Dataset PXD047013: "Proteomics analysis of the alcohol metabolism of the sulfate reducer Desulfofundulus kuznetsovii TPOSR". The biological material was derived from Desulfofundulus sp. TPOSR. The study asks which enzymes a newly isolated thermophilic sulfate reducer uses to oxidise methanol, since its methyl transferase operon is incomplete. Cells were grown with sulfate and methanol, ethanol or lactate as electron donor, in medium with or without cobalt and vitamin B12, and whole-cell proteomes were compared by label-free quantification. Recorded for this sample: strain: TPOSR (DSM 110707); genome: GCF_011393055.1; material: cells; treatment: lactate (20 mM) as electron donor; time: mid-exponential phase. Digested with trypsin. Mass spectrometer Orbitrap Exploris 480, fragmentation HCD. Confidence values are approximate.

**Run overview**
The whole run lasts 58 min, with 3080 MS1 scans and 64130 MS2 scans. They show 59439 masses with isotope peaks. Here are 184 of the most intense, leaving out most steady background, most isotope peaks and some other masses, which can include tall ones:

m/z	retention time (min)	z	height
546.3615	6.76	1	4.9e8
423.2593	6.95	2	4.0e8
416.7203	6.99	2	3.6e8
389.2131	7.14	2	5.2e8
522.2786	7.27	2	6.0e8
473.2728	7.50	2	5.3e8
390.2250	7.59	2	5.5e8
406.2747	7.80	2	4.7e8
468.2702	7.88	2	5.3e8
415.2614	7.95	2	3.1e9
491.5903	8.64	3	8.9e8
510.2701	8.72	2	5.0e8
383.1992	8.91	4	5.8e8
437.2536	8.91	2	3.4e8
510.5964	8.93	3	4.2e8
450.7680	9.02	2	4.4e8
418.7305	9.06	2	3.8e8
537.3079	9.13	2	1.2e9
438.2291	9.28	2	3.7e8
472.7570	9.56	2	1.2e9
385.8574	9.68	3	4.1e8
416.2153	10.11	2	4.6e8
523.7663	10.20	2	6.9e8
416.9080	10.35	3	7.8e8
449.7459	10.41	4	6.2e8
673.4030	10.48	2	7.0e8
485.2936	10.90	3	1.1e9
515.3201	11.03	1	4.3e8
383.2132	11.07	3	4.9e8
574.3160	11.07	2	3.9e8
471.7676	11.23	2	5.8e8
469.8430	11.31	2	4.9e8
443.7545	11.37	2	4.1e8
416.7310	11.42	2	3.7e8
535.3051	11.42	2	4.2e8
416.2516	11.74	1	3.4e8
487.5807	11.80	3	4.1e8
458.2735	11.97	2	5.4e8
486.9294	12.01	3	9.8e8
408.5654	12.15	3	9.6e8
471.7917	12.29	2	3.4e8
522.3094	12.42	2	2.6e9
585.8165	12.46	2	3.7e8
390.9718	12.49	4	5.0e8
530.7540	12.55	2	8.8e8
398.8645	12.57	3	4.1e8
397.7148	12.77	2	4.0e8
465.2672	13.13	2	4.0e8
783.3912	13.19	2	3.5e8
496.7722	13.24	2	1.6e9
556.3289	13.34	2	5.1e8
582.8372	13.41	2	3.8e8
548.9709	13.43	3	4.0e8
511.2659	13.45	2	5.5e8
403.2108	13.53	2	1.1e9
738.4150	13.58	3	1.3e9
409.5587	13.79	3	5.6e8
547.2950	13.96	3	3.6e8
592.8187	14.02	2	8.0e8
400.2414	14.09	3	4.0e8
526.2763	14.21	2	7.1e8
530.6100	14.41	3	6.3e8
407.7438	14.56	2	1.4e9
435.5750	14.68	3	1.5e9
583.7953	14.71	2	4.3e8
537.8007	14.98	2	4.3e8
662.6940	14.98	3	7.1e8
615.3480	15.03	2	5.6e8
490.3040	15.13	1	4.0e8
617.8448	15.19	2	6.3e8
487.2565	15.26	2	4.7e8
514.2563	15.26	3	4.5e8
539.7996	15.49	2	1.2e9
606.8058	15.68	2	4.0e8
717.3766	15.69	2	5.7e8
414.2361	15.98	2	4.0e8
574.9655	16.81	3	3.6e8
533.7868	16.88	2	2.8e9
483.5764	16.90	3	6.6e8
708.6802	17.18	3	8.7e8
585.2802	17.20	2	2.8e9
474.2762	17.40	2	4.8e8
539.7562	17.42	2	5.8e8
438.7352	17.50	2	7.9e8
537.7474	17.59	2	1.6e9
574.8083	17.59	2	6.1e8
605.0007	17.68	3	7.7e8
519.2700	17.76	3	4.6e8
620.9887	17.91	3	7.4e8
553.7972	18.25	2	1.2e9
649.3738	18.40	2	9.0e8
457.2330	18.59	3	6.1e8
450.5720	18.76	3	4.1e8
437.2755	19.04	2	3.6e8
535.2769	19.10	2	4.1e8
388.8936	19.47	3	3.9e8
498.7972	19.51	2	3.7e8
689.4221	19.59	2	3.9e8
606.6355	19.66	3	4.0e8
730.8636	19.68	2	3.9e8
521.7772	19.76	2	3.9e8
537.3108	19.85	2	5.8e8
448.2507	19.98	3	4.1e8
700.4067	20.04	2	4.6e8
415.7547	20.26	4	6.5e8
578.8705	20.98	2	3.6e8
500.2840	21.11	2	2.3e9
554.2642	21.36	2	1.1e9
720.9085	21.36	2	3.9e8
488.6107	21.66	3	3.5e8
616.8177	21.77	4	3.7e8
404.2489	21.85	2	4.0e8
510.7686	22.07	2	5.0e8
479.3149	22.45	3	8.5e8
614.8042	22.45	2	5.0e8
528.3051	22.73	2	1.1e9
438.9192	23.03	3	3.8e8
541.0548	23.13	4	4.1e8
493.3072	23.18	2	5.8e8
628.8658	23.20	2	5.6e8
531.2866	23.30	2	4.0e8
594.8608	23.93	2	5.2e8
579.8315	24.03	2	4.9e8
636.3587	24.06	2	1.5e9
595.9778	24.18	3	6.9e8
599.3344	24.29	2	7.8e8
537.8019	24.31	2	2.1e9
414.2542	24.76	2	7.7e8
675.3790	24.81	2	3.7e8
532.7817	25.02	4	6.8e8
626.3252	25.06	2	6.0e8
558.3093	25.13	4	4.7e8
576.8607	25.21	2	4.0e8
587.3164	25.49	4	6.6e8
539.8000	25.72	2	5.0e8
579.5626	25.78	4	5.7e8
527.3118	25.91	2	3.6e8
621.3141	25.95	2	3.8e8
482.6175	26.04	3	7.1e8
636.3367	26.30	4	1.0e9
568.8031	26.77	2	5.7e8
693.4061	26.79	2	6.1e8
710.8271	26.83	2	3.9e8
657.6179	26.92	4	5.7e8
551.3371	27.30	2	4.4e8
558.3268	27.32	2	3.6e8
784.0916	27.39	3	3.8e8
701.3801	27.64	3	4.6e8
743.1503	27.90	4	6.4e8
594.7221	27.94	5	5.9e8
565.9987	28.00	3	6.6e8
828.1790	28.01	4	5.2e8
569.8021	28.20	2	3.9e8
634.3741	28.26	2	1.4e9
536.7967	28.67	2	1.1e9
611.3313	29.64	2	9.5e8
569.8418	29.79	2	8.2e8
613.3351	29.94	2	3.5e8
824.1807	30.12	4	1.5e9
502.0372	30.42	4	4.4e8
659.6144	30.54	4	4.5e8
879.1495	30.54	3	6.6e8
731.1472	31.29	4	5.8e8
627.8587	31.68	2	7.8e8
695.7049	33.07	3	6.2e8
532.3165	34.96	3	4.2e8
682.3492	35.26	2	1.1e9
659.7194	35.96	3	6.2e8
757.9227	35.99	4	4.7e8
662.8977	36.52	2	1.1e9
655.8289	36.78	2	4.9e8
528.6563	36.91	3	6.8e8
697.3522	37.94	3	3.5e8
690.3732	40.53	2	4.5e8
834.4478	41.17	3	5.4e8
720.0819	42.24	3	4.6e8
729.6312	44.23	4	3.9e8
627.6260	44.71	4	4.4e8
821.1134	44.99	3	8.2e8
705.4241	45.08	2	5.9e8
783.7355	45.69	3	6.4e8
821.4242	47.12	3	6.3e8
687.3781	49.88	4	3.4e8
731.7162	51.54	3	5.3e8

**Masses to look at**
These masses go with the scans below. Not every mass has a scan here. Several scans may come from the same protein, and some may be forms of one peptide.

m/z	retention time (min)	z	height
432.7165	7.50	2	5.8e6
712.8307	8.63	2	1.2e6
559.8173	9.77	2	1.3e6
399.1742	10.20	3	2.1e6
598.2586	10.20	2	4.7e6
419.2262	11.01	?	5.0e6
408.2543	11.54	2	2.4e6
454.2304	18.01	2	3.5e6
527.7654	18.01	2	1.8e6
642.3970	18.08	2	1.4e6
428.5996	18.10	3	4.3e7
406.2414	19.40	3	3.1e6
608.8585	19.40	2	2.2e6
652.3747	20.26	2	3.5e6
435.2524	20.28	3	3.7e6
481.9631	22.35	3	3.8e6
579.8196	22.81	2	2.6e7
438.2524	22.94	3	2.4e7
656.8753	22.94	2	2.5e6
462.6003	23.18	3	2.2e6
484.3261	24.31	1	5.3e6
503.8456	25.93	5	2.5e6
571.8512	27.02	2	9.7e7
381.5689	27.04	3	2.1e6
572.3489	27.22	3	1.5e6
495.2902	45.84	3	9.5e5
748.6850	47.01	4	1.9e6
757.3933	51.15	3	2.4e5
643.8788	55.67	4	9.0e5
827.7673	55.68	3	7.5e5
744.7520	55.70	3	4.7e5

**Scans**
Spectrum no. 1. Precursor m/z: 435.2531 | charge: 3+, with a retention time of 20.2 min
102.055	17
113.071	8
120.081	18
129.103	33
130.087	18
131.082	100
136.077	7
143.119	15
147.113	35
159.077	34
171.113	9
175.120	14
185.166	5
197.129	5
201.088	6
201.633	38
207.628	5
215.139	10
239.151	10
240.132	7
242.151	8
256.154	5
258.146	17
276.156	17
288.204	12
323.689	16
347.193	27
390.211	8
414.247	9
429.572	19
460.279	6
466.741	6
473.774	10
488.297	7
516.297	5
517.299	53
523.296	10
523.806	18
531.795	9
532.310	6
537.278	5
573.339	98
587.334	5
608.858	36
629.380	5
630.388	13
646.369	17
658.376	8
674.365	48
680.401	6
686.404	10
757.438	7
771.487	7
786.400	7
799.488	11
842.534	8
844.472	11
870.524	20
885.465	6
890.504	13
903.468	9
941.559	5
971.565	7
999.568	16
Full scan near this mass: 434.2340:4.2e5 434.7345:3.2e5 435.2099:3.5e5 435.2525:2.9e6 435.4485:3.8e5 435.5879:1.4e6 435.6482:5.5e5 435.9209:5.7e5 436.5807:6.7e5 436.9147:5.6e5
Ion assignments: 147.113 (y_1 +K), 276.156 (y_2 +E), 347.193 (y_3 +A), 460.279 (y_4 +L), 517.299 (y_5 +G), 630.388 (y_6 +L), 890.504 (y_8 +PY), 523.806 (y_9^2 +R), 573.339 (y_10^2 +V), 608.858 (y_11^2 +A), 159.077 (b_2 +SA), 258.146 (b_3 +V), 414.247 (b_4 +R), 207.628 (b_4^2), 256.154 (b_5^2 +P), 674.365 (b_6 +Y), 844.472 (b_8 +LG), 129.103 (y_1-18), 130.087 (y_1-17), 240.132 (b_3-18), 131.082 (a_2), 646.369 (a_6), 429.572 (prec-17^3), 143.119 (AV-28 internal), 171.113 (AV internal), 201.088 (AE internal), 242.151 (GLA internal), 516.297 (VRPY internal), 102.055 (Imm-E), 136.077 (Imm-Y)
Likeliest peptide: SAVRPYLGLAEK (prob. 99%)

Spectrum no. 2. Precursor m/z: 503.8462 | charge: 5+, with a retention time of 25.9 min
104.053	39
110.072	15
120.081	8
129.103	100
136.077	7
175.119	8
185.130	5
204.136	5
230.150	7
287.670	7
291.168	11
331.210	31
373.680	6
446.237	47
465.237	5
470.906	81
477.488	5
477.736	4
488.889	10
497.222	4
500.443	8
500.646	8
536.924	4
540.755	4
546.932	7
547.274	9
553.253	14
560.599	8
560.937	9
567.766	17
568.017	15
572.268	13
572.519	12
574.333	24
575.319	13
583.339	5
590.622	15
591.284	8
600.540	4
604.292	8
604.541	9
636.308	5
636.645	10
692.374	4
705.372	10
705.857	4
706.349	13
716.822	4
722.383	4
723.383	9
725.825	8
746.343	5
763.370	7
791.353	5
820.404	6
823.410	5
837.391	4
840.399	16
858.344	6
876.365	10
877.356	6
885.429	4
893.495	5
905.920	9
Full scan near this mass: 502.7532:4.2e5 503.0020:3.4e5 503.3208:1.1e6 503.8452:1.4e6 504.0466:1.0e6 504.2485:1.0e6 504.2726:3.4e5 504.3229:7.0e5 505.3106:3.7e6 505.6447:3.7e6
Ion assignments: 175.119 (y_1 +R), 331.210 (y_3 +GV), 446.237 (y_4 +D), 574.333 (y_5 +K), 287.670 (y_5^2), 705.372 (y_6 +M), 705.857 (y_12^2), 470.906 (y_12^3), 763.370 (y_13^2 +D), 885.429 (y_15^2 +MI), 590.622 (y_15^3), 636.308 (y_16^3 +H), 230.150 (b_2 +TK), 746.343 (b_6), 373.680 (b_6^2), 553.253 (b_9^2 +MID), 536.924 (b_13^3), 840.399 (b_14^2 +A), 560.599 (b_14^3), 905.920 (b_15^2 +M), 591.284 (b_5-18), 500.443 (prec-17^5), 497.222 (HMID internal), 104.053 (Imm-M), 110.072 (Imm-H), 120.081 (Imm-F), 136.077 (Imm-Y), 500.646 (prec-17^5 iso1), 560.937 (b_14^3 iso1), 636.645 (y_16^3 iso1)
Likeliest peptide: TKESYHMIDERAFAMMKDGVR (prob. 99%)

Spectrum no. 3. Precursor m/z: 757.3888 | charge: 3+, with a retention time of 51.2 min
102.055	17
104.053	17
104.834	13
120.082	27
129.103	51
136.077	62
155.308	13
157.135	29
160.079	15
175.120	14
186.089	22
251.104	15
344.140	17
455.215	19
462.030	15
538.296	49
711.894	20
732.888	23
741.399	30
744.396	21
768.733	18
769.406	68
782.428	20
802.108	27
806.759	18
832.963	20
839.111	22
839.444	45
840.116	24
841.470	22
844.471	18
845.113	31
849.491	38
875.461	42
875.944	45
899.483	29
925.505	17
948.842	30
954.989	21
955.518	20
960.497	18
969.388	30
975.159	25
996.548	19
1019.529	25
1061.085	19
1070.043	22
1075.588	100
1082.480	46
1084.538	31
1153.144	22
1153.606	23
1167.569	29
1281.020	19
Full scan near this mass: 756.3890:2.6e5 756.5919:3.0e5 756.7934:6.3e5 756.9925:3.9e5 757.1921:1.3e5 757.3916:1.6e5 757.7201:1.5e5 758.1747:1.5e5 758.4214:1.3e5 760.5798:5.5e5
Ion assignments: 175.120 (y_1 +R), 849.491 (y_7), 1075.588 (y_9 +PE), 538.296 (y_9^2), 832.963 (y_14^2), 954.989 (y_16^2 +DE), 1019.529 (y_17^2 +E), 1070.043 (y_18^2 +T), 969.388 (b_8), 1082.480 (b_9 +I), 102.055 (Imm-E), 104.053 (Imm-M), 136.077 (Imm-Y)
Likeliest peptide: MTEDELVEIIPEYDALIVR, carrying a sodium ion in place of a proton (+21.982 Da) at an undetermined site (prob. 90%)

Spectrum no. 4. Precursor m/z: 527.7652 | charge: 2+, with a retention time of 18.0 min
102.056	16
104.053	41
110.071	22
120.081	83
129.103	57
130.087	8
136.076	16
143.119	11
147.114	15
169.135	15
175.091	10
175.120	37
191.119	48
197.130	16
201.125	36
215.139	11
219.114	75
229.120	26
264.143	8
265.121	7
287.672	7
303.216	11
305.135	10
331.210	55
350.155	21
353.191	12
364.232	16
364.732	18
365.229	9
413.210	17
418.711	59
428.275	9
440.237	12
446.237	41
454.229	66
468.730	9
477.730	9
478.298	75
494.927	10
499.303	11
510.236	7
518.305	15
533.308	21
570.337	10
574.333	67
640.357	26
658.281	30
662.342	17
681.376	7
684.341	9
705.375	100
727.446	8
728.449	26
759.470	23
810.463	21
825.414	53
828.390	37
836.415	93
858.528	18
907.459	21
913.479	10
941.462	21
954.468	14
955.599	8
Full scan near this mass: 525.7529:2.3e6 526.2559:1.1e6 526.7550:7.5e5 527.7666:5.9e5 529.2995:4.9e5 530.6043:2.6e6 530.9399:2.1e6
Compared with scan 2, this peptide measures about 1460.68 Da lighter. The peaks in common include scan 2's y_1, y_3, y_4, y_5, y_5^2 and y_6.
Ion assignments: 175.120 (y_1 +R), 331.210 (y_3 +GV), 446.237 (y_4 +D), 574.333 (y_5 +K), 287.672 (y_5^2), 705.375 (y_6 +M), 353.191 (y_6^2), 836.415 (y_7 +M), 418.711 (y_7^2), 907.459 (y_8 +A), 454.229 (y_8^2), 219.114 (b_2 +FA), 350.155 (b_3 +M), 191.119 (a_2), 104.053 (Imm-M), 120.081 (Imm-F)
Likeliest peptide: FAMMKDGVR (prob. 99%)

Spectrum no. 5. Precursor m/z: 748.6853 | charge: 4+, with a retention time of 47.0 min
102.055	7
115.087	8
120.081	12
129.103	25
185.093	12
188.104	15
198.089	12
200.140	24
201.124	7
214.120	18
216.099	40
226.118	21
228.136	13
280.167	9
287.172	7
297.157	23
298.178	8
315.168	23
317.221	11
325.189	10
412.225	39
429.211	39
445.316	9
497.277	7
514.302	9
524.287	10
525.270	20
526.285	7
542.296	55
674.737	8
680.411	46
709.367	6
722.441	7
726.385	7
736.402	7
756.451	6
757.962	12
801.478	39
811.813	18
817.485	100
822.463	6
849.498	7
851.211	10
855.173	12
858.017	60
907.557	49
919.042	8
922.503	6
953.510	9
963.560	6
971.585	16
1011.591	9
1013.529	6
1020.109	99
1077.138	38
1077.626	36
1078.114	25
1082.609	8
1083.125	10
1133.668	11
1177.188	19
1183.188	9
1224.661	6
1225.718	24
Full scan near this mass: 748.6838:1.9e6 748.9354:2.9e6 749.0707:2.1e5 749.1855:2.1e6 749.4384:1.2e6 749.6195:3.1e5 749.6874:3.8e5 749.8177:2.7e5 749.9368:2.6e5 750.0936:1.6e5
Ion assignments: 317.221 (y_3 +LGK), 445.316 (y_4 +K), 722.441 (y_13^2), 757.962 (y_14^2 +A), 801.478 (y_15^2 +S), 858.017 (y_16^2 +L), 907.557 (y_17^2 +V), 971.585 (y_18^2 +Q), 1020.109 (y_19^2 +P), 680.411 (y_19^3), 1077.138 (y_20^2 +N), 1133.668 (y_21^2 +I), 1177.188 (y_22^2 +S), 1225.718 (y_23^2 +P), 817.485 (y_23^3), 855.173 (y_24^3 +I), 216.099 (b_2 +NT), 315.168 (b_3 +V), 429.211 (b_4 +N), 542.296 (b_5 +I), 726.385 (b_7 +PS), 953.510 (b_9 +IN), 129.103 (y_1-18), 849.498 (y_16-17^2), 1011.591 (y_19-17^2), 198.089 (b_2-18), 297.157 (b_3-18), 524.287 (b_5-18), 525.270 (b_5-17), 188.104 (a_2), 287.172 (a_3), 514.302 (a_5), 185.093 (PS internal), 200.140 (NI-28 internal), 201.124 (TV internal), 214.120 (VN internal), 226.118 (PQ internal), 228.136 (NI internal), 280.167 (IPS-18 internal), 298.178 (IPS internal), 325.189 (NIP internal), 102.055 (Imm-E)
Likeliest peptide: NTVNIPSINPQVLSAVRPYLGLAEKLGK (prob. 99%)

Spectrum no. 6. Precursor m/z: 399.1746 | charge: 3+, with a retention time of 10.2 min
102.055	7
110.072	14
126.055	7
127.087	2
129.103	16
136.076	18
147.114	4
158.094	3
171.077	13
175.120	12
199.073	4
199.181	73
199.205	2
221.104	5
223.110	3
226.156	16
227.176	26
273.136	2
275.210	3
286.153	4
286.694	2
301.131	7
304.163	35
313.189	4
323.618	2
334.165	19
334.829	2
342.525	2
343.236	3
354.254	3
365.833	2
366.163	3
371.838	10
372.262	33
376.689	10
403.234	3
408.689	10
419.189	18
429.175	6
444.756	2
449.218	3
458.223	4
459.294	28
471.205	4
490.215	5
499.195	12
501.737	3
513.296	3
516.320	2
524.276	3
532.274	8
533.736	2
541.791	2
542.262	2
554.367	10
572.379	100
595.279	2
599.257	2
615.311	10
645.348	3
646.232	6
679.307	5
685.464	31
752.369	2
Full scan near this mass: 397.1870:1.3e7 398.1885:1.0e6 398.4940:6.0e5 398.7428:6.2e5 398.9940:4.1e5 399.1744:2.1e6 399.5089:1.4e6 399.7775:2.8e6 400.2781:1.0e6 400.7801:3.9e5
Ion assignments: 175.120 (y_1 +R), 304.163 (y_2 +E), 419.189 (y_3 +D), 532.274 (y_4 +I), 679.307 (y_5 +M(ox)), 408.689 (y_6^2 +H), 490.215 (y_7^2 +Y), 533.736 (y_8^2 +S), 158.094 (y_1-17), 286.153 (y_2-18), 615.311 (y_5-64), 752.369 (y_6-64), 376.689 (y_6-64^2), 458.223 (y_7-64^2), 501.737 (y_8-64^2), 199.073 (b_2-18), 499.195 (b_4-18), 646.232 (b_5-18), 323.618 (b_5-18^2), 102.055 (a_1), 110.072 (Imm-H), 136.076 (Imm-Y)
Likeliest peptide: ESYHM(ox)IDER (prob. 99%)

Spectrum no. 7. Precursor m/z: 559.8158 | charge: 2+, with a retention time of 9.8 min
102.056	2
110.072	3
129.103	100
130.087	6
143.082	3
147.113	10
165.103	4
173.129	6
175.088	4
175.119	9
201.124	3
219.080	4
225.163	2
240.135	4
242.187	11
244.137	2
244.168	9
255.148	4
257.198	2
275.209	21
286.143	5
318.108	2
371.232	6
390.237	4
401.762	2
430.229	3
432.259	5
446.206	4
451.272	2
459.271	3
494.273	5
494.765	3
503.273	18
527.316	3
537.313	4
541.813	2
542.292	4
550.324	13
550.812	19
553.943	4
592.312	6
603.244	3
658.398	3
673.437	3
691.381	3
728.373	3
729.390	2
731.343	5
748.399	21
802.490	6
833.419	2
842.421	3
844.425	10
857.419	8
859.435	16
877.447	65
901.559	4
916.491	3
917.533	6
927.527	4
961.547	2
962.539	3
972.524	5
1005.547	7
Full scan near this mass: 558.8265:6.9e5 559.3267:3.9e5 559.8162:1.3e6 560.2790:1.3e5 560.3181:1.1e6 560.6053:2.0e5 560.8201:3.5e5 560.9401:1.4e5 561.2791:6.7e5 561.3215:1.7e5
Ion assignments: 147.113 (y_1 +K), 275.209 (y_2 +K), 390.237 (y_3 +D), 592.312 (y_4 +W(ox)), 691.381 (y_5 +V), 748.399 (y_6 +G), 877.447 (y_7 +E), 1005.547 (y_8 +K), 503.273 (y_8^2), 242.187 (b_2 +LK), 371.232 (b_3 +E), 527.316 (b_5 +GV), 729.390 (b_6 +W(ox)), 844.425 (b_7 +D), 972.524 (b_8 +K), 129.103 (y_1-18), 130.087 (y_1-17), 257.198 (y_2-18), 859.435 (y_7-18), 494.273 (y_8-18^2), 494.765 (y_8-17^2), 225.163 (b_2-17), 550.812 (prec-18^2), 286.143 (EGV internal), 318.108 (W(ox)D internal), 446.206 (W(ox)DK internal), 102.056 (Imm-E)
Likeliest peptide: LKEGVW(ox)DKK (prob. 90%)

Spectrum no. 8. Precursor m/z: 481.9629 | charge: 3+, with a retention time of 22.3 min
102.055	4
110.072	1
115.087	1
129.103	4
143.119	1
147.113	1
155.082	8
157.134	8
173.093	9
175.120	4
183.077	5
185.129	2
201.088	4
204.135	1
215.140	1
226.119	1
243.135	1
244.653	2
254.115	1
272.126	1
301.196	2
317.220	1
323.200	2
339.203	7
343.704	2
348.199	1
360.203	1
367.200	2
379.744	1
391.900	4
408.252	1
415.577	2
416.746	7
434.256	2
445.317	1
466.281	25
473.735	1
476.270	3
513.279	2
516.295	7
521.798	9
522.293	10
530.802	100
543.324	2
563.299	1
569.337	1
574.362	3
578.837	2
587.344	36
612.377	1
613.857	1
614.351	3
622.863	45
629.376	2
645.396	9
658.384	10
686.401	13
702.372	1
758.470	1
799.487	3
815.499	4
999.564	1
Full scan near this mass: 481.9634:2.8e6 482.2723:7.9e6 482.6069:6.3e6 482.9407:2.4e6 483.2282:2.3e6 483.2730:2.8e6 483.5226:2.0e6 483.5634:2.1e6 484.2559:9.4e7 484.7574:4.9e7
Ion assignments: 147.113 (y_1 +K), 204.135 (y_2 +G), 317.220 (y_3 +L), 445.317 (y_4 +K), 574.362 (y_5 +E), 645.396 (y_6 +A), 323.200 (y_6^2), 758.470 (y_7 +L), 379.744 (y_7^2), 815.499 (y_8 +G), 408.252 (y_8^2), 516.295 (b_4), 629.376 (b_5 +L), 686.401 (b_6 +G), 343.704 (b_6^2), 799.487 (b_7 +L), 999.564 (b_9 +AE), 129.103 (y_1-18), 102.055 (Imm-E)
Likeliest peptide: VRPYLGLAEKLGK (prob. 90%)

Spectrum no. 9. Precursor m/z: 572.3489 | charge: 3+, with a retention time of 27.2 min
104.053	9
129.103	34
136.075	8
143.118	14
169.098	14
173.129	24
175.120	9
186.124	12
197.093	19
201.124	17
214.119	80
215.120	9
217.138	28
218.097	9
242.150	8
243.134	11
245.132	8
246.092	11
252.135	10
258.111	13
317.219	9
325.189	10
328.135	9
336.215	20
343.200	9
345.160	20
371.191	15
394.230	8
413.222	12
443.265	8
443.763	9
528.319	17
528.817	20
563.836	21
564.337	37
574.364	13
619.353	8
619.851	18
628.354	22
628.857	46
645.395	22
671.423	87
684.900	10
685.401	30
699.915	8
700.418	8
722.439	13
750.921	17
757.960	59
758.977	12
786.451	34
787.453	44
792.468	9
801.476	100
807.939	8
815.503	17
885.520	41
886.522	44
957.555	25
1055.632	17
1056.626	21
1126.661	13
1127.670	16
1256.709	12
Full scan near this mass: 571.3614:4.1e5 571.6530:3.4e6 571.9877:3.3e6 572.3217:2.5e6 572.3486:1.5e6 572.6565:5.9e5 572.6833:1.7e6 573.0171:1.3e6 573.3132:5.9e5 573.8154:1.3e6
Relative to scan 8, the neutral mass is about 271.16 Da heavier. Shared peaks include scan 8's y_3, y_5, y_6 and y_8. Moved by the same mass: scan 8's b_4 to 787.453 (b_7 here), b_6 to 957.555 (b_9 here).
Ion assignments: 317.219 (y_3 +LGK), 574.364 (y_5 +EK), 645.395 (y_6 +A), 815.503 (y_8 +GL), 722.439 (y_13^2), 757.960 (y_14^2 +A), 801.476 (y_15^2 +S), 201.124 (b_2 +LS), 787.453 (b_7), 394.230 (b_7^2), 957.555 (b_9 +LG), 699.915 (b_13^2), 129.103 (y_1-18), 186.124 (y_2-18), 792.468 (y_15-18^2), 173.129 (a_2), 242.150 (GLA internal), 136.075 (Imm-Y), 700.418 (b_13^2 iso1)
Likeliest peptide: LSAVRPYLGLAEKLGK (prob. 99%)

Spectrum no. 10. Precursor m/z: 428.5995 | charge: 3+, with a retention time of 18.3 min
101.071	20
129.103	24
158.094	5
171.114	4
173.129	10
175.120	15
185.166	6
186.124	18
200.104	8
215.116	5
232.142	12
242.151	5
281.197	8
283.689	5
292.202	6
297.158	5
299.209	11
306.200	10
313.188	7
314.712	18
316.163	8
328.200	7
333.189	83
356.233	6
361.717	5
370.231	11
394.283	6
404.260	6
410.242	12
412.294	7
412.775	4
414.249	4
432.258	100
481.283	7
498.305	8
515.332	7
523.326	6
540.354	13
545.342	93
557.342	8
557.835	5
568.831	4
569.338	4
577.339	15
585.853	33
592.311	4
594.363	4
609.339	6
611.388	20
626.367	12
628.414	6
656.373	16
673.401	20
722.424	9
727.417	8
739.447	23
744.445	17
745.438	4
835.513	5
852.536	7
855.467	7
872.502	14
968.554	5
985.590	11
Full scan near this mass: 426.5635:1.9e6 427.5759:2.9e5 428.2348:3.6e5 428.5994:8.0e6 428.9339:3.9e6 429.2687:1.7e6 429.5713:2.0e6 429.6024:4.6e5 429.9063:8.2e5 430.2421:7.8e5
Ion assignments: 175.120 (y_1 +R), 232.142 (y_2 +G), 333.189 (y_3 +T), 432.258 (y_4 +V), 545.342 (y_5 +L), 673.401 (y_6 +Q), 744.445 (y_7 +A), 872.502 (y_8 +Q), 985.590 (y_9 +L), 557.342 (y_10^2 +K), 585.853 (y_11^2 +G), 171.114 (b_2 +LG), 299.209 (b_3 +K), 412.294 (b_4 +L), 540.354 (b_5 +Q), 611.388 (b_6 +A), 306.200 (b_6^2), 739.447 (b_7 +Q), 370.231 (b_7^2), 852.536 (b_8 +L), 158.094 (y_1-17), 215.116 (y_2-17), 316.163 (y_3-17), 414.249 (y_4-18), 656.373 (y_6-17), 328.200 (y_6-18^2), 727.417 (y_7-17), 855.467 (y_8-17), 968.554 (y_9-17), 577.339 (y_11-17^2), 281.197 (b_3-18), 394.283 (b_4-18), 523.326 (b_5-17), 594.363 (b_6-17), 722.424 (b_7-17), 361.717 (b_7-17^2), 835.513 (b_8-17), 186.124 (GK internal), 200.104 (QA internal), 242.151 (LQ internal), 313.188 (LQA internal), 101.071 (Imm-Q)
Likeliest peptide: LGKLQAQLVTGR (prob. 99%)

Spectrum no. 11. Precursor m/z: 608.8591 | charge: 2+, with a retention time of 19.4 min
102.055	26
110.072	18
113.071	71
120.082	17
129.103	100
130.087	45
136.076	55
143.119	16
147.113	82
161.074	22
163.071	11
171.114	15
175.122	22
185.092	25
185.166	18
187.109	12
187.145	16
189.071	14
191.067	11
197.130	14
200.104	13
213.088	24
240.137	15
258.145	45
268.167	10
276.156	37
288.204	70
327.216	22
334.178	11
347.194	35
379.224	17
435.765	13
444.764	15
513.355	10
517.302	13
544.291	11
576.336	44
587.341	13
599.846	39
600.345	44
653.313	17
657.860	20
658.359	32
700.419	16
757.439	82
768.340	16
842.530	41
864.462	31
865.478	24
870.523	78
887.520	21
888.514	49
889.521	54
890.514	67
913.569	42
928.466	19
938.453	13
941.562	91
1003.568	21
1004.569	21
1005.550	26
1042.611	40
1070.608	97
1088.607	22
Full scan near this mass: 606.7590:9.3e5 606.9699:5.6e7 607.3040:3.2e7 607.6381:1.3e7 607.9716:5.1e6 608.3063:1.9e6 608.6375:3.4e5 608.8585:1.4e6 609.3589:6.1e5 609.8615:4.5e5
Compared with scan 1, this peptide measures about 87.03 Da lighter. Shared peaks include scan 1's y_1, y_2, y_3, y_5 and y_8. Shifted by that mass: that scan's b_3 to 171.114 (b_2 here), b_4 to 327.216 (b_3 here), b_6 to 587.341 (b_5 here), b_8 to 757.439 (b_7 here).
Ion assignments: 147.113 (y_1 +K), 276.156 (y_2 +E), 347.194 (y_3 +A), 517.302 (y_5 +GL), 890.514 (y_8 +PYL), 171.114 (b_2 +AV), 327.216 (b_3 +R), 587.341 (b_5 +PY), 700.419 (b_6 +L), 757.439 (b_7 +G), 379.224 (b_7^2), 870.523 (b_8 +L), 435.765 (b_8^2), 941.562 (b_9 +A), 1070.608 (b_10 +E), 129.103 (y_1-18), 130.087 (y_1-17), 258.145 (y_2-18), 143.119 (a_2), 842.530 (a_8), 913.569 (a_9), 1042.611 (a_10), 600.345 (prec-17^2), 334.178 (YLG internal), 102.055 (Imm-E), 136.076 (Imm-Y)
Likeliest peptide: AVRPYLGLAEK (prob. 99%)

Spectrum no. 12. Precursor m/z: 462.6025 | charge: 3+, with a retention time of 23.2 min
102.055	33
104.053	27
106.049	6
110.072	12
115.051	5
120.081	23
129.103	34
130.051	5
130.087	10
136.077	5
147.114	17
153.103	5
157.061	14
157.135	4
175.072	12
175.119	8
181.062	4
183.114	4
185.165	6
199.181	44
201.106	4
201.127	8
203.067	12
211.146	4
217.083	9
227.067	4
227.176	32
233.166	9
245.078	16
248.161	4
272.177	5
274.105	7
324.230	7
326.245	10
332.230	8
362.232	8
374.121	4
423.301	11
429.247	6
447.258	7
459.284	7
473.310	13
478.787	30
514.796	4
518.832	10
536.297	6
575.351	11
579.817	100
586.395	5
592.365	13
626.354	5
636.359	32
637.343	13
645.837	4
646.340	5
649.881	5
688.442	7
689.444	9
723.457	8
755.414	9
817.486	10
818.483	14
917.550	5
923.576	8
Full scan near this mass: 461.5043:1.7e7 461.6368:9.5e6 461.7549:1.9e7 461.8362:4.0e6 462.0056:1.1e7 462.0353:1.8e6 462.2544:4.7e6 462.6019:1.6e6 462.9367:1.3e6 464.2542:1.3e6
Ion assignments: 147.114 (y_1 +K), 248.161 (y_2 +T), 473.310 (y_4 +PK), 586.395 (y_5 +L), 723.457 (y_6 +H), 362.232 (y_6^2), 923.576 (y_8 +TV), 518.832 (y_9^2 +I), 592.365 (y_10^2 +F), 649.881 (y_11^2 +D), 203.067 (b_2 +SD), 129.103 (y_1-18), 130.087 (y_1-17), 175.072 (a_2), 110.072 (Imm-H), 120.081 (Imm-F)
Likeliest peptide: SDFITVHLPKTK (prob. 90%)

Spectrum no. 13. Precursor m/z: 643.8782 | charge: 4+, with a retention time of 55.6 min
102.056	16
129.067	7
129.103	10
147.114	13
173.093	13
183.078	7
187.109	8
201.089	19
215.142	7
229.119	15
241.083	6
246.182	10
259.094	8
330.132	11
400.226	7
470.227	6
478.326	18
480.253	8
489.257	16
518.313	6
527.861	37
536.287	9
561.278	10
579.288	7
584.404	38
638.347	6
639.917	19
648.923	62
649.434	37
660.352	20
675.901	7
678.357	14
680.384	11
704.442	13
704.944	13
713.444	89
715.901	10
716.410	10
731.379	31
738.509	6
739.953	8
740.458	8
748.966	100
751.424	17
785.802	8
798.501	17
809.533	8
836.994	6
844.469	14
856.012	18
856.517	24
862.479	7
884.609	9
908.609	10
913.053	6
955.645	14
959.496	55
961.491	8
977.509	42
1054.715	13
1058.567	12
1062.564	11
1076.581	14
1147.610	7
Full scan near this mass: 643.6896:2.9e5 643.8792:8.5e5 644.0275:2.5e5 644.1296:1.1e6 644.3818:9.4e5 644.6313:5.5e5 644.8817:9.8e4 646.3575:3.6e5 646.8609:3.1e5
Ion assignments: 147.114 (y_1 +K), 246.182 (y_2 +V), 884.609 (y_8), 955.645 (y_9 +A), 478.326 (y_9^2), 1054.715 (y_10 +V), 527.861 (y_10^2), 584.404 (y_11^2 +I), 648.923 (y_12^2 +E), 713.444 (y_13^2 +E), 748.966 (y_14^2 +A), 798.501 (y_15^2 +V), 856.012 (y_16^2 +D), 201.089 (b_2 +EA), 579.288 (b_5 +QLH), 678.357 (b_6 +V), 862.479 (b_8 +AL), 977.509 (b_9 +D), 489.257 (b_9^2), 1076.581 (b_10 +V), 1147.610 (b_11 +A), 129.103 (y_1-18), 639.917 (y_12-18^2), 704.442 (y_13-18^2), 739.953 (y_14-18^2), 740.458 (y_14-17^2), 183.078 (b_2-18), 561.278 (b_5-18), 660.352 (b_6-18), 731.379 (b_7-18), 844.469 (b_8-18), 959.496 (b_9-18), 480.253 (b_9-18^2), 1058.567 (b_10-18), 102.056 (a_1), 173.093 (a_2), 229.119 (LD internal), 241.083 (EE-18 internal), 259.094 (EE internal), 330.132 (AEE internal), 704.944 (y_13-18^2 iso1), 856.517 (y_16^2 iso1)
Likeliest peptide: EAQLHVALDVAEEIVAALRGKLVK (prob. 99%)

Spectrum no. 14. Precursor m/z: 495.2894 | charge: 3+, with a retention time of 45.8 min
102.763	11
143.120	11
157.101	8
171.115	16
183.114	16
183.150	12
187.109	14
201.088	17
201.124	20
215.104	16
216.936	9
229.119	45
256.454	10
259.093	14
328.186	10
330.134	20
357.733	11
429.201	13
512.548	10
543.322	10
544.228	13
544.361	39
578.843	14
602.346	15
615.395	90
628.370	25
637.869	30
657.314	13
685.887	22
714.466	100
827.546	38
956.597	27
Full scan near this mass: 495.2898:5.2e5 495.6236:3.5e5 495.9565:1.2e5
Ion assignments: 544.361 (y_5), 615.395 (y_6 +A), 714.466 (y_7 +V), 357.733 (y_7^2), 827.546 (y_8 +I), 956.597 (y_9 +E), 543.322 (y_10^2 +E), 578.843 (y_11^2 +A), 628.370 (y_12^2 +V), 685.887 (y_13^2 +D), 229.119 (b_2 +LD), 328.186 (b_3 +V), 657.314 (b_6 +AEE), 187.109 (y_2-17), 201.124 (a_2), 143.120 (VA-28 internal), 171.115 (VA internal), 201.088 (AE internal), 215.104 (DV internal), 259.093 (EE internal), 330.134 (AEE internal), 429.201 (VAEE internal)
Likeliest peptide: LDVAEEIVAALRGK (prob. 99%)

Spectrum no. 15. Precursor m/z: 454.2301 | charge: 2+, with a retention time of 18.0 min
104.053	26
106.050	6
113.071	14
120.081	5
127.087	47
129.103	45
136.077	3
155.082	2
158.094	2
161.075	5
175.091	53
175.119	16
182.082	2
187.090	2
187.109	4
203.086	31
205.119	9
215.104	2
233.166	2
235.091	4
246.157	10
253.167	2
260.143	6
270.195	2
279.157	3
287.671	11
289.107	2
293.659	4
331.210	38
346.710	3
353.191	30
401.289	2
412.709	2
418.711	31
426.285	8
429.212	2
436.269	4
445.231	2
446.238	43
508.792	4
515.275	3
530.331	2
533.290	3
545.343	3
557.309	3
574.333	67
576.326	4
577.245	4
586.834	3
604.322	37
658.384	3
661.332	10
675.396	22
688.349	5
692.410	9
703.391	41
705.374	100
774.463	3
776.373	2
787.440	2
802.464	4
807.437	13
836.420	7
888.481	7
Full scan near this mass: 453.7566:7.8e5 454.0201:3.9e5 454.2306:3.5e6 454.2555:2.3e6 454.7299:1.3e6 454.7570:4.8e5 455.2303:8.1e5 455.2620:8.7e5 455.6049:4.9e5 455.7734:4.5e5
Relative to scan 4, this peptide measures about 147.07 Da lighter. The two peak together, so the shorter may have broken off the longer in the ion source. The peaks in common include that scan's y_3, y_4, y_5, y_5^2, y_6, y_6^2, y_7 and y_7^2. Moved by the same mass: scan 4's b_3 to 203.086 (b_2 here).
Ion assignments: 175.119 (y_1 +R), 331.210 (y_3 +GV), 446.238 (y_4 +D), 574.333 (y_5 +K), 287.671 (y_5^2), 705.374 (y_6 +M), 353.191 (y_6^2), 836.420 (y_7 +M), 418.711 (y_7^2), 203.086 (b_2 +AM), 577.245 (b_5 +MKD), 158.094 (y_1-17), 429.212 (y_4-17), 557.309 (y_5-17), 279.157 (y_5-17^2), 688.349 (y_6-17), 175.091 (a_2), 260.143 (MK internal), 104.053 (Imm-M)
Likeliest peptide: AMMKDGVR (prob. 99%)

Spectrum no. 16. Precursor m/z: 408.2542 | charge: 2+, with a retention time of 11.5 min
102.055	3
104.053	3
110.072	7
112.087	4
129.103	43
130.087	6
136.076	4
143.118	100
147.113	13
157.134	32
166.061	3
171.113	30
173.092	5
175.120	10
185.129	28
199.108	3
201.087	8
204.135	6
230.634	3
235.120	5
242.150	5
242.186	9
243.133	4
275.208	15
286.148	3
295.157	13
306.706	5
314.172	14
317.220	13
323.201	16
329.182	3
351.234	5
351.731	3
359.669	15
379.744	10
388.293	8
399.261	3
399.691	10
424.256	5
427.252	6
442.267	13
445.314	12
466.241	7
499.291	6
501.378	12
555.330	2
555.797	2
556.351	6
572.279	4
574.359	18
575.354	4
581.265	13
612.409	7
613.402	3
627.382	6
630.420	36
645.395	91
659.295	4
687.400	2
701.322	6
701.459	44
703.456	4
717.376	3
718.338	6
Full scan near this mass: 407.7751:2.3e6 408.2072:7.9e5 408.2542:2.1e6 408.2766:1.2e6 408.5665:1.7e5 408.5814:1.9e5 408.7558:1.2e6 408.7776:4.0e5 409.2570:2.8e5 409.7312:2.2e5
Against scan 8, the neutral mass is about 628.37 Da lighter. The peaks in common include scan 8's y_1, y_2, y_3, y_4, y_5, y_6, y_6^2 and y_7^2. Shifted by that mass: that scan's b_7 to 171.113 (b_2 here).
Ion assignments: 147.113 (y_1 +K), 204.135 (y_2 +G), 317.220 (y_3 +L), 445.314 (y_4 +K), 574.359 (y_5 +E), 645.395 (y_6 +A), 323.201 (y_6^2), 379.744 (y_7^2 +L), 171.113 (b_2 +GL), 242.150 (b_3 +A), 499.291 (b_5 +EK), 129.103 (y_1-18), 130.087 (y_1-17), 556.351 (y_5-18), 627.382 (y_6-18), 143.118 (a_2), 157.134 (LA-28 internal), 173.092 (AE-28 internal), 185.129 (LA internal), 201.087 (AE internal), 242.186 (KL internal), 314.172 (LAE internal), 329.182 (AEK internal), 442.267 (LAEK internal), 102.055 (Imm-E)
Likeliest peptide: GLAEKLGK (prob. 99%)

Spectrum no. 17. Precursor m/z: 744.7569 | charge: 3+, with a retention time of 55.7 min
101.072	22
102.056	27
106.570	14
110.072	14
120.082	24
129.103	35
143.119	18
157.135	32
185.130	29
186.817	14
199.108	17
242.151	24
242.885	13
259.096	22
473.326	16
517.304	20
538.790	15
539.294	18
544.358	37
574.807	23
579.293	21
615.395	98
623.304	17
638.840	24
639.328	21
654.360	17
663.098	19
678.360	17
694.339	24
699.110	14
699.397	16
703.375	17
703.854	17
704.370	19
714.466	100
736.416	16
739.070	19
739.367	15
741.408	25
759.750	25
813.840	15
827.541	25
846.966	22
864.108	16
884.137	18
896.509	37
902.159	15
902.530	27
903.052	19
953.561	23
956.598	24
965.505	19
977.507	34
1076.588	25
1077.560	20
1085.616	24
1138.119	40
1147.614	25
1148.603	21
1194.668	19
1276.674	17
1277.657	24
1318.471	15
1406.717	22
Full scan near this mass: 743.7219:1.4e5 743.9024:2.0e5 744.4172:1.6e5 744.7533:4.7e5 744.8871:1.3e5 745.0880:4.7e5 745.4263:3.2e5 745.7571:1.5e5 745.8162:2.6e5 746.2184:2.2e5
Against scan 13, this peptide measures about 340.23 Da lighter. Shared peaks include that scan's b_5, b_6, b_9, b_10 and b_11. Shifted by that mass: scan 13's y_10 to 714.466 (y_7 here).
Ion assignments: 473.326 (y_4), 544.358 (y_5 +A), 615.395 (y_6 +A), 714.466 (y_7 +V), 827.541 (y_8 +I), 956.598 (y_9 +E), 1085.616 (y_10 +E), 579.293 (b_5), 678.360 (b_6 +V), 977.507 (b_9 +ALD), 1076.588 (b_10 +V), 538.790 (b_10^2), 1147.614 (b_11 +A), 1276.674 (b_12 +E), 638.840 (b_12^2), 129.103 (y_1-18), 694.339 (b_13-18^2), 102.056 (a_1), 739.070 (prec-17^3), 242.151 (VAA internal), 101.072 (Imm-Q), 110.072 (Imm-H), 539.294 (b_10^2 iso1)
Likeliest peptide: EAQLHVALDVAEEIVAALRGK (prob. 99%)

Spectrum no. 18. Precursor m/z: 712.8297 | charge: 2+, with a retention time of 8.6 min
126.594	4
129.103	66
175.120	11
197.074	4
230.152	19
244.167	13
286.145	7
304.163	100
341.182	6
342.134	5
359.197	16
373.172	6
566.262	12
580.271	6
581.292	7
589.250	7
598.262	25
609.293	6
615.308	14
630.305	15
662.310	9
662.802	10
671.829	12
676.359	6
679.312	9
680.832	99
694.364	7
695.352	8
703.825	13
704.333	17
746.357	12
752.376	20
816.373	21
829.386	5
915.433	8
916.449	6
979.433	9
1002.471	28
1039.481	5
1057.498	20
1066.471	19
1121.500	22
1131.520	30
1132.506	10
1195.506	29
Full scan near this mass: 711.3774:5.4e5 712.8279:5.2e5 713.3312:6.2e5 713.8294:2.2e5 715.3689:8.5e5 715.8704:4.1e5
Against scan 6, this peptide measures about 229.14 Da heavier. The peaks in common include that scan's y_1, y_2 and y_5.
Ion assignments: 175.120 (y_1 +R), 304.163 (y_2 +E), 679.312 (y_5 +M(ox)ID), 816.373 (y_6 +H), 979.433 (y_7 +Y), 1066.471 (y_8 +S), 1195.506 (y_9 +E), 598.262 (y_9^2), 662.310 (y_10^2 +K), 230.152 (b_2 +TK), 359.197 (b_3 +E), 609.293 (b_5 +SY), 746.357 (b_6 +H), 1121.500 (b_9 +M(ox)ID), 752.376 (y_6-64), 915.433 (y_7-64), 1002.471 (y_8-64), 1131.520 (y_9-64), 566.262 (y_9-64^2), 589.250 (y_9-18^2), 630.305 (y_10-64^2), 341.182 (b_3-18), 829.386 (b_7-64), 1057.498 (b_9-64), 680.832 (prec-64^2), 703.825 (prec-18^2), 704.333 (prec-18^2 iso1)
Likeliest peptide: TKESYHM(ox)IDER (prob. 99%)

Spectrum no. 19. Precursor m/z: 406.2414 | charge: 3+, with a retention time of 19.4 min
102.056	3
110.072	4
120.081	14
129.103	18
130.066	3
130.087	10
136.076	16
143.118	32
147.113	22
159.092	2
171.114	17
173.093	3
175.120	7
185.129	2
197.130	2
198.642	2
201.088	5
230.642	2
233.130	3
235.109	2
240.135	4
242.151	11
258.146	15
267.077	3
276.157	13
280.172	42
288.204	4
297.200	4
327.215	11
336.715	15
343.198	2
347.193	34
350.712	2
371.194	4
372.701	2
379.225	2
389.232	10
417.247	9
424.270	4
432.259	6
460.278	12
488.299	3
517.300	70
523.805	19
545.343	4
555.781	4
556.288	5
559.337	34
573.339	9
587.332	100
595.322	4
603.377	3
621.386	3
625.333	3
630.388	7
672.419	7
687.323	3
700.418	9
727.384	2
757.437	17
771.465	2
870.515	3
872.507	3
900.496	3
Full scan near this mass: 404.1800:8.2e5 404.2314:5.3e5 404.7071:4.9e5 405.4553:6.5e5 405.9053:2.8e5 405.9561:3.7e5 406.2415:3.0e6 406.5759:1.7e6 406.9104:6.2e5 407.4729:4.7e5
Same neutral mass as scan 11, in a different charge state and at about the same time. Shared peaks include scan 11's b_6, b_7, b_7^2, b_8, y_1, y_2, y_3 and y_5.
Ion assignments: 147.113 (y_1 +K), 276.157 (y_2 +E), 347.193 (y_3 +A), 460.278 (y_4 +L), 230.642 (y_4^2), 517.300 (y_5 +G), 630.388 (y_6 +L), 523.805 (y_9^2 +RPY), 573.339 (y_10^2 +V), 171.114 (b_2 +AV), 327.215 (b_3 +R), 424.270 (b_4 +P), 587.332 (b_5 +Y), 700.418 (b_6 +L), 350.712 (b_6^2), 757.437 (b_7 +G), 379.225 (b_7^2), 870.515 (b_8 +L), 129.103 (y_1-18), 130.087 (y_1-17), 258.146 (y_2-18), 130.066 (y_2-17^2), 143.118 (a_2), 559.337 (a_5), 672.419 (a_6), 173.093 (AE-28 internal), 185.129 (LA internal), 201.088 (AE internal), 242.151 (GLA internal), 371.194 (GLAE internal), 102.056 (Imm-E), 136.076 (Imm-Y)
Likeliest peptide: AVRPYLGLAEK (prob. 99%)

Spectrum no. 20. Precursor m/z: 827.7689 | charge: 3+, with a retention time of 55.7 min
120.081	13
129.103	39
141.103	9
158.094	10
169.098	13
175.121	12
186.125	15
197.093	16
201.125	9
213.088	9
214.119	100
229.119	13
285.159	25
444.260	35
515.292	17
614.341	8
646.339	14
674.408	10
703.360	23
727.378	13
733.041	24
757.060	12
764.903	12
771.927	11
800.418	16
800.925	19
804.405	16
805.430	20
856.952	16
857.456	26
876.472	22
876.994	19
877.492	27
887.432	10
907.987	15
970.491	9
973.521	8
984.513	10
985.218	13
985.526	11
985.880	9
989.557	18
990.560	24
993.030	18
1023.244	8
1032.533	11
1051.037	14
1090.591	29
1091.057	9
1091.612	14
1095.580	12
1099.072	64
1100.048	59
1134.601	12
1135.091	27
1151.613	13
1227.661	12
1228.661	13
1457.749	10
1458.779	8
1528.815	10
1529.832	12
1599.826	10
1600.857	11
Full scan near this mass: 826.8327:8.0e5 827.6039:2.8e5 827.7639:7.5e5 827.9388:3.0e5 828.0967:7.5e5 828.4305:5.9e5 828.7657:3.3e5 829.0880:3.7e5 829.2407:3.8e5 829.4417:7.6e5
Ion assignments: 175.121 (y_1 +R), 674.408 (y_6), 805.430 (y_7 +M), 876.472 (y_8 +A), 989.557 (y_9 +I), 1090.591 (y_10 +T), 1227.661 (y_11 +H), 614.341 (y_11^2), 1457.749 (y_13 +TE), 1528.815 (y_14 +A), 764.903 (y_14^2), 1599.826 (y_15 +A), 800.418 (y_15^2), 856.952 (y_16^2 +I), 993.030 (y_19^2 +GNT), 1099.072 (y_21^2 +PD), 733.041 (y_21^3), 214.119 (b_2 +VN), 285.159 (b_3 +A), 158.094 (y_1-17), 984.513 (y_19-17^2), 197.093 (b_2-17), 186.125 (a_2), 141.103 (AP-28 internal), 169.098 (AP internal), 213.088 (PD internal), 800.925 (y_15^2 iso1), 857.456 (y_16^2 iso1), 1228.661 (y_11 iso1)
Likeliest peptide: VNAPDGNTIAATEHTIAMMLALAR (prob. 90%)

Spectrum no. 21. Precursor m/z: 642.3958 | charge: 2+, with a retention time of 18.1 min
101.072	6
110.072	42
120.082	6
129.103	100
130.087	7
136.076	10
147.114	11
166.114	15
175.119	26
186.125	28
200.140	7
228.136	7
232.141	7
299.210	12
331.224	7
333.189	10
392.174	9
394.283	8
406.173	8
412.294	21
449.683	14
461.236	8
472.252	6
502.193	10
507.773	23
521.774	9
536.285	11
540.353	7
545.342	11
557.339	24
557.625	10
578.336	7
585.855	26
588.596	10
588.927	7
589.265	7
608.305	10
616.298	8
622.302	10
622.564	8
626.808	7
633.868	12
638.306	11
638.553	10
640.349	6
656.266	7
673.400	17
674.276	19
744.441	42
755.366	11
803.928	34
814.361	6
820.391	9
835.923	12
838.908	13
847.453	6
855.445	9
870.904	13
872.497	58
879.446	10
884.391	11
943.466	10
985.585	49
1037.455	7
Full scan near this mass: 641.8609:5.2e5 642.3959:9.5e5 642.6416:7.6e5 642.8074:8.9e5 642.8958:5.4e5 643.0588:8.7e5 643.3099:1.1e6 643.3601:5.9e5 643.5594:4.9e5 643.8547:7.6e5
Same neutral mass as scan 10, in a different charge state and at about the same time. Shared peaks include scan 10's y_3, y_5, y_6, y_7, y_8, y_9, y_10^2 and y_11^2.
Ion assignments: 175.119 (y_1 +R), 232.141 (y_2 +G), 333.189 (y_3 +T), 545.342 (y_5 +LV), 673.400 (y_6 +Q), 744.441 (y_7 +A), 872.497 (y_8 +Q), 985.585 (y_9 +L), 557.339 (y_10^2 +K), 585.855 (y_11^2 +G), 299.210 (b_3 +LGK), 412.294 (b_4 +L), 540.353 (b_5 +Q), 394.283 (b_4-18), 101.072 (Imm-Q)
Likeliest peptide: LGKLQAQLVTGR (prob. 99%)

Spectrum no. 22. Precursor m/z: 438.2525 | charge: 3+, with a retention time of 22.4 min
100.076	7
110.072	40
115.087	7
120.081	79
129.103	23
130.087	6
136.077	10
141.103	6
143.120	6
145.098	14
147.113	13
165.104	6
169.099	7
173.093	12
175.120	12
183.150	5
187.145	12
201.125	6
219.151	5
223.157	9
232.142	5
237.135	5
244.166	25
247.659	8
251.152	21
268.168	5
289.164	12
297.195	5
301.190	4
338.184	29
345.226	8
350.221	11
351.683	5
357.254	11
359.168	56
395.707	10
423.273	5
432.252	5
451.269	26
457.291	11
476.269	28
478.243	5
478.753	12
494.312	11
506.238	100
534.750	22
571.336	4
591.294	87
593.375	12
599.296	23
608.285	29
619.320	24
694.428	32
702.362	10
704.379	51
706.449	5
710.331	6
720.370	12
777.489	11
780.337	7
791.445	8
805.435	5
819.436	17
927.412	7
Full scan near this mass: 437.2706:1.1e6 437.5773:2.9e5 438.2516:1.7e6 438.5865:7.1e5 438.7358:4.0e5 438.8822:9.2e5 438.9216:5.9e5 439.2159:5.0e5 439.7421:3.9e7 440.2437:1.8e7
Ion assignments: 147.113 (y_1 +K), 244.166 (y_2 +P), 357.254 (y_3 +L), 494.312 (y_4 +H), 247.659 (y_4^2), 593.375 (y_5 +V), 297.195 (y_5^2), 694.428 (y_6 +T), 359.168 (b_3 +RSD), 506.238 (b_4 +F), 619.320 (b_5 +I), 720.370 (b_6 +T), 819.436 (b_7 +V), 478.753 (b_8^2 +H), 129.103 (y_1-18), 130.087 (y_1-17), 702.362 (b_6-18), 351.683 (b_6-18^2), 478.243 (a_4), 791.445 (a_7), 432.252 (prec-18^3), 201.125 (TV internal), 223.157 (HL-28 internal), 237.135 (VH internal), 251.152 (HL internal), 338.184 (TVH internal), 350.221 (VHL internal), 451.269 (ITVH internal), 110.072 (Imm-H), 120.081 (Imm-F)
Likeliest peptide: RSDFITVHLPK (prob. 99%)

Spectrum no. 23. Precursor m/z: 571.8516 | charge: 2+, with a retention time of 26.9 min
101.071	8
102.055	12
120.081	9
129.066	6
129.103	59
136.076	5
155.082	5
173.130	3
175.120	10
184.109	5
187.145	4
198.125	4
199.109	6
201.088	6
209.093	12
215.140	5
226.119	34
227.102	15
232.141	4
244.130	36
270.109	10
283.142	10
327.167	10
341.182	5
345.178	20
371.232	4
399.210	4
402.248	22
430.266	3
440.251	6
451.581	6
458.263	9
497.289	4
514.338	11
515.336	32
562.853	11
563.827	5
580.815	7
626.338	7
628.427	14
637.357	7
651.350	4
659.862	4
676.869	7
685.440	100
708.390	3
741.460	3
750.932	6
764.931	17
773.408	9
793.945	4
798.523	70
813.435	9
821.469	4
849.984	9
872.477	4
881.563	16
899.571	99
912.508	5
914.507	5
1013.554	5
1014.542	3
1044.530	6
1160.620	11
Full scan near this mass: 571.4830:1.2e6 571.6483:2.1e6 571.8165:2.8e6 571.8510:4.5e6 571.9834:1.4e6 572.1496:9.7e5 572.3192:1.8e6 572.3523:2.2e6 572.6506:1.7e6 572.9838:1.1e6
Ion assignments: 175.120 (y_1 +R), 232.141 (y_2 +G), 402.248 (y_4 +GL), 515.336 (y_5 +I), 685.440 (y_7 +GI), 798.523 (y_8 +L), 899.571 (y_9 +T), 514.338 (y_10^2 +K), 244.130 (b_2 +DK), 345.178 (b_3 +T), 458.263 (b_4 +L), 741.460 (b_7 +GII), 371.232 (b_7^2), 881.563 (y_9-18), 226.119 (b_2-18), 227.102 (b_2-17), 327.167 (b_3-18), 440.251 (b_4-18), 430.266 (a_4), 187.145 (TL-28 internal), 215.140 (TL internal)
Likeliest peptide: DKTLGIIGLGR (prob. 99%)

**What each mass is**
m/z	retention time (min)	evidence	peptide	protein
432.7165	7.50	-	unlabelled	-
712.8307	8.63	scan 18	TKESYHM(ox)IDER	D-3-phosphoglycerate dehydrogenase (A0A1M6LFM6)
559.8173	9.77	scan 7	LKEGVW(ox)DKK	D-3-phosphoglycerate dehydrogenase (A0A1M6LFM6)
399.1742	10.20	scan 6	ESYHM(ox)IDER	D-3-phosphoglycerate dehydrogenase (A0A1M6LFM6)
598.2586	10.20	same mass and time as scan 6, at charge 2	ESYHM(ox)IDER	D-3-phosphoglycerate dehydrogenase (A0A1M6LFM6)
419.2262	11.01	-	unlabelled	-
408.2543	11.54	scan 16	GLAEKLGK	D-3-phosphoglycerate dehydrogenase (A0A1M6LFM6)
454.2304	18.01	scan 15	AMMKDGVR	D-3-phosphoglycerate dehydrogenase (A0A1M6LFM6)
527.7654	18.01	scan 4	FAMMKDGVR	D-3-phosphoglycerate dehydrogenase (A0A1M6LFM6)
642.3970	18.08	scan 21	LGKLQAQLVTGR	D-3-phosphoglycerate dehydrogenase (A0A1M6LFM6)
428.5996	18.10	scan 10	LGKLQAQLVTGR	D-3-phosphoglycerate dehydrogenase (A0A1M6LFM6)
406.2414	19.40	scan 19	AVRPYLGLAEK	D-3-phosphoglycerate dehydrogenase (A0A1M6LFM6)
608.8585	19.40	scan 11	AVRPYLGLAEK	D-3-phosphoglycerate dehydrogenase (A0A1M6LFM6)
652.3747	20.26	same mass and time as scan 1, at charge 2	SAVRPYLGLAEK	D-3-phosphoglycerate dehydrogenase (A0A1M6LFM6)
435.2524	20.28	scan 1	SAVRPYLGLAEK	D-3-phosphoglycerate dehydrogenase (A0A1M6LFM6)
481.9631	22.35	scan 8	VRPYLGLAEKLGK	D-3-phosphoglycerate dehydrogenase (A0A1M6LFM6)
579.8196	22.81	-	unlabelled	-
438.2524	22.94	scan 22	RSDFITVHLPK	D-3-phosphoglycerate dehydrogenase (A0A1M6LFM6)
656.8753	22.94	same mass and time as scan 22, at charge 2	RSDFITVHLPK	D-3-phosphoglycerate dehydrogenase (A0A1M6LFM6)
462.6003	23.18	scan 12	SDFITVHLPKTK	D-3-phosphoglycerate dehydrogenase (A0A1M6LFM6)
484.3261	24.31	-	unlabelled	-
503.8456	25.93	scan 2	TKESYHMIDERAFAMMKDGVR	D-3-phosphoglycerate dehydrogenase (A0A1M6LFM6)
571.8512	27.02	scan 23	DKTLGIIGLGR	D-3-phosphoglycerate dehydrogenase (A0A1M6LFM6)
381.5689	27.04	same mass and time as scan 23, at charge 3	DKTLGIIGLGR	D-3-phosphoglycerate dehydrogenase (A0A1M6LFM6)
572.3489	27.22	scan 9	LSAVRPYLGLAEKLGK	D-3-phosphoglycerate dehydrogenase (A0A1M6LFM6)
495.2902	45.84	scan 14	LDVAEEIVAALRGK	D-3-phosphoglycerate dehydrogenase (A0A1M6LFM6)
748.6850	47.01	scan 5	NTVNIPSINPQVLSAVRPYLGLAEKLGK	D-3-phosphoglycerate dehydrogenase (A0A1M6LFM6)
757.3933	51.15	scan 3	MTEDELVEIIPEYDALIVR + a sodium ion in place of a proton (+21.982 Da) (site open)	D-3-phosphoglycerate dehydrogenase (A0A1M6LFM6)
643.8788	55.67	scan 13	EAQLHVALDVAEEIVAALRGKLVK	D-3-phosphoglycerate dehydrogenase (A0A1M6LFM6)
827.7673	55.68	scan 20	VNAPDGNTIAATEHTIAMMLALAR	D-3-phosphoglycerate dehydrogenase (A0A1M6LFM6)
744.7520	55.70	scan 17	EAQLHVALDVAEEIVAALRGK	D-3-phosphoglycerate dehydrogenase (A0A1M6LFM6)

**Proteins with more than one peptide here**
- Scans 1, 2, 3, 4, 5, 6, 7, 8, 9, 10, 11, 12, 13, 14, 15, 16, 17, 18, 19, 20, 21, 22 and 23: 21 peptides of D-3-phosphoglycerate dehydrogenase (SAMN02745219_03140, A0A1M6LFM6, Desulfofundulus thermosubterraneus). These scans cover residues 32-50, 92-115, 124-132, 141-151, 195-226 and 286-346 of its 527 residues.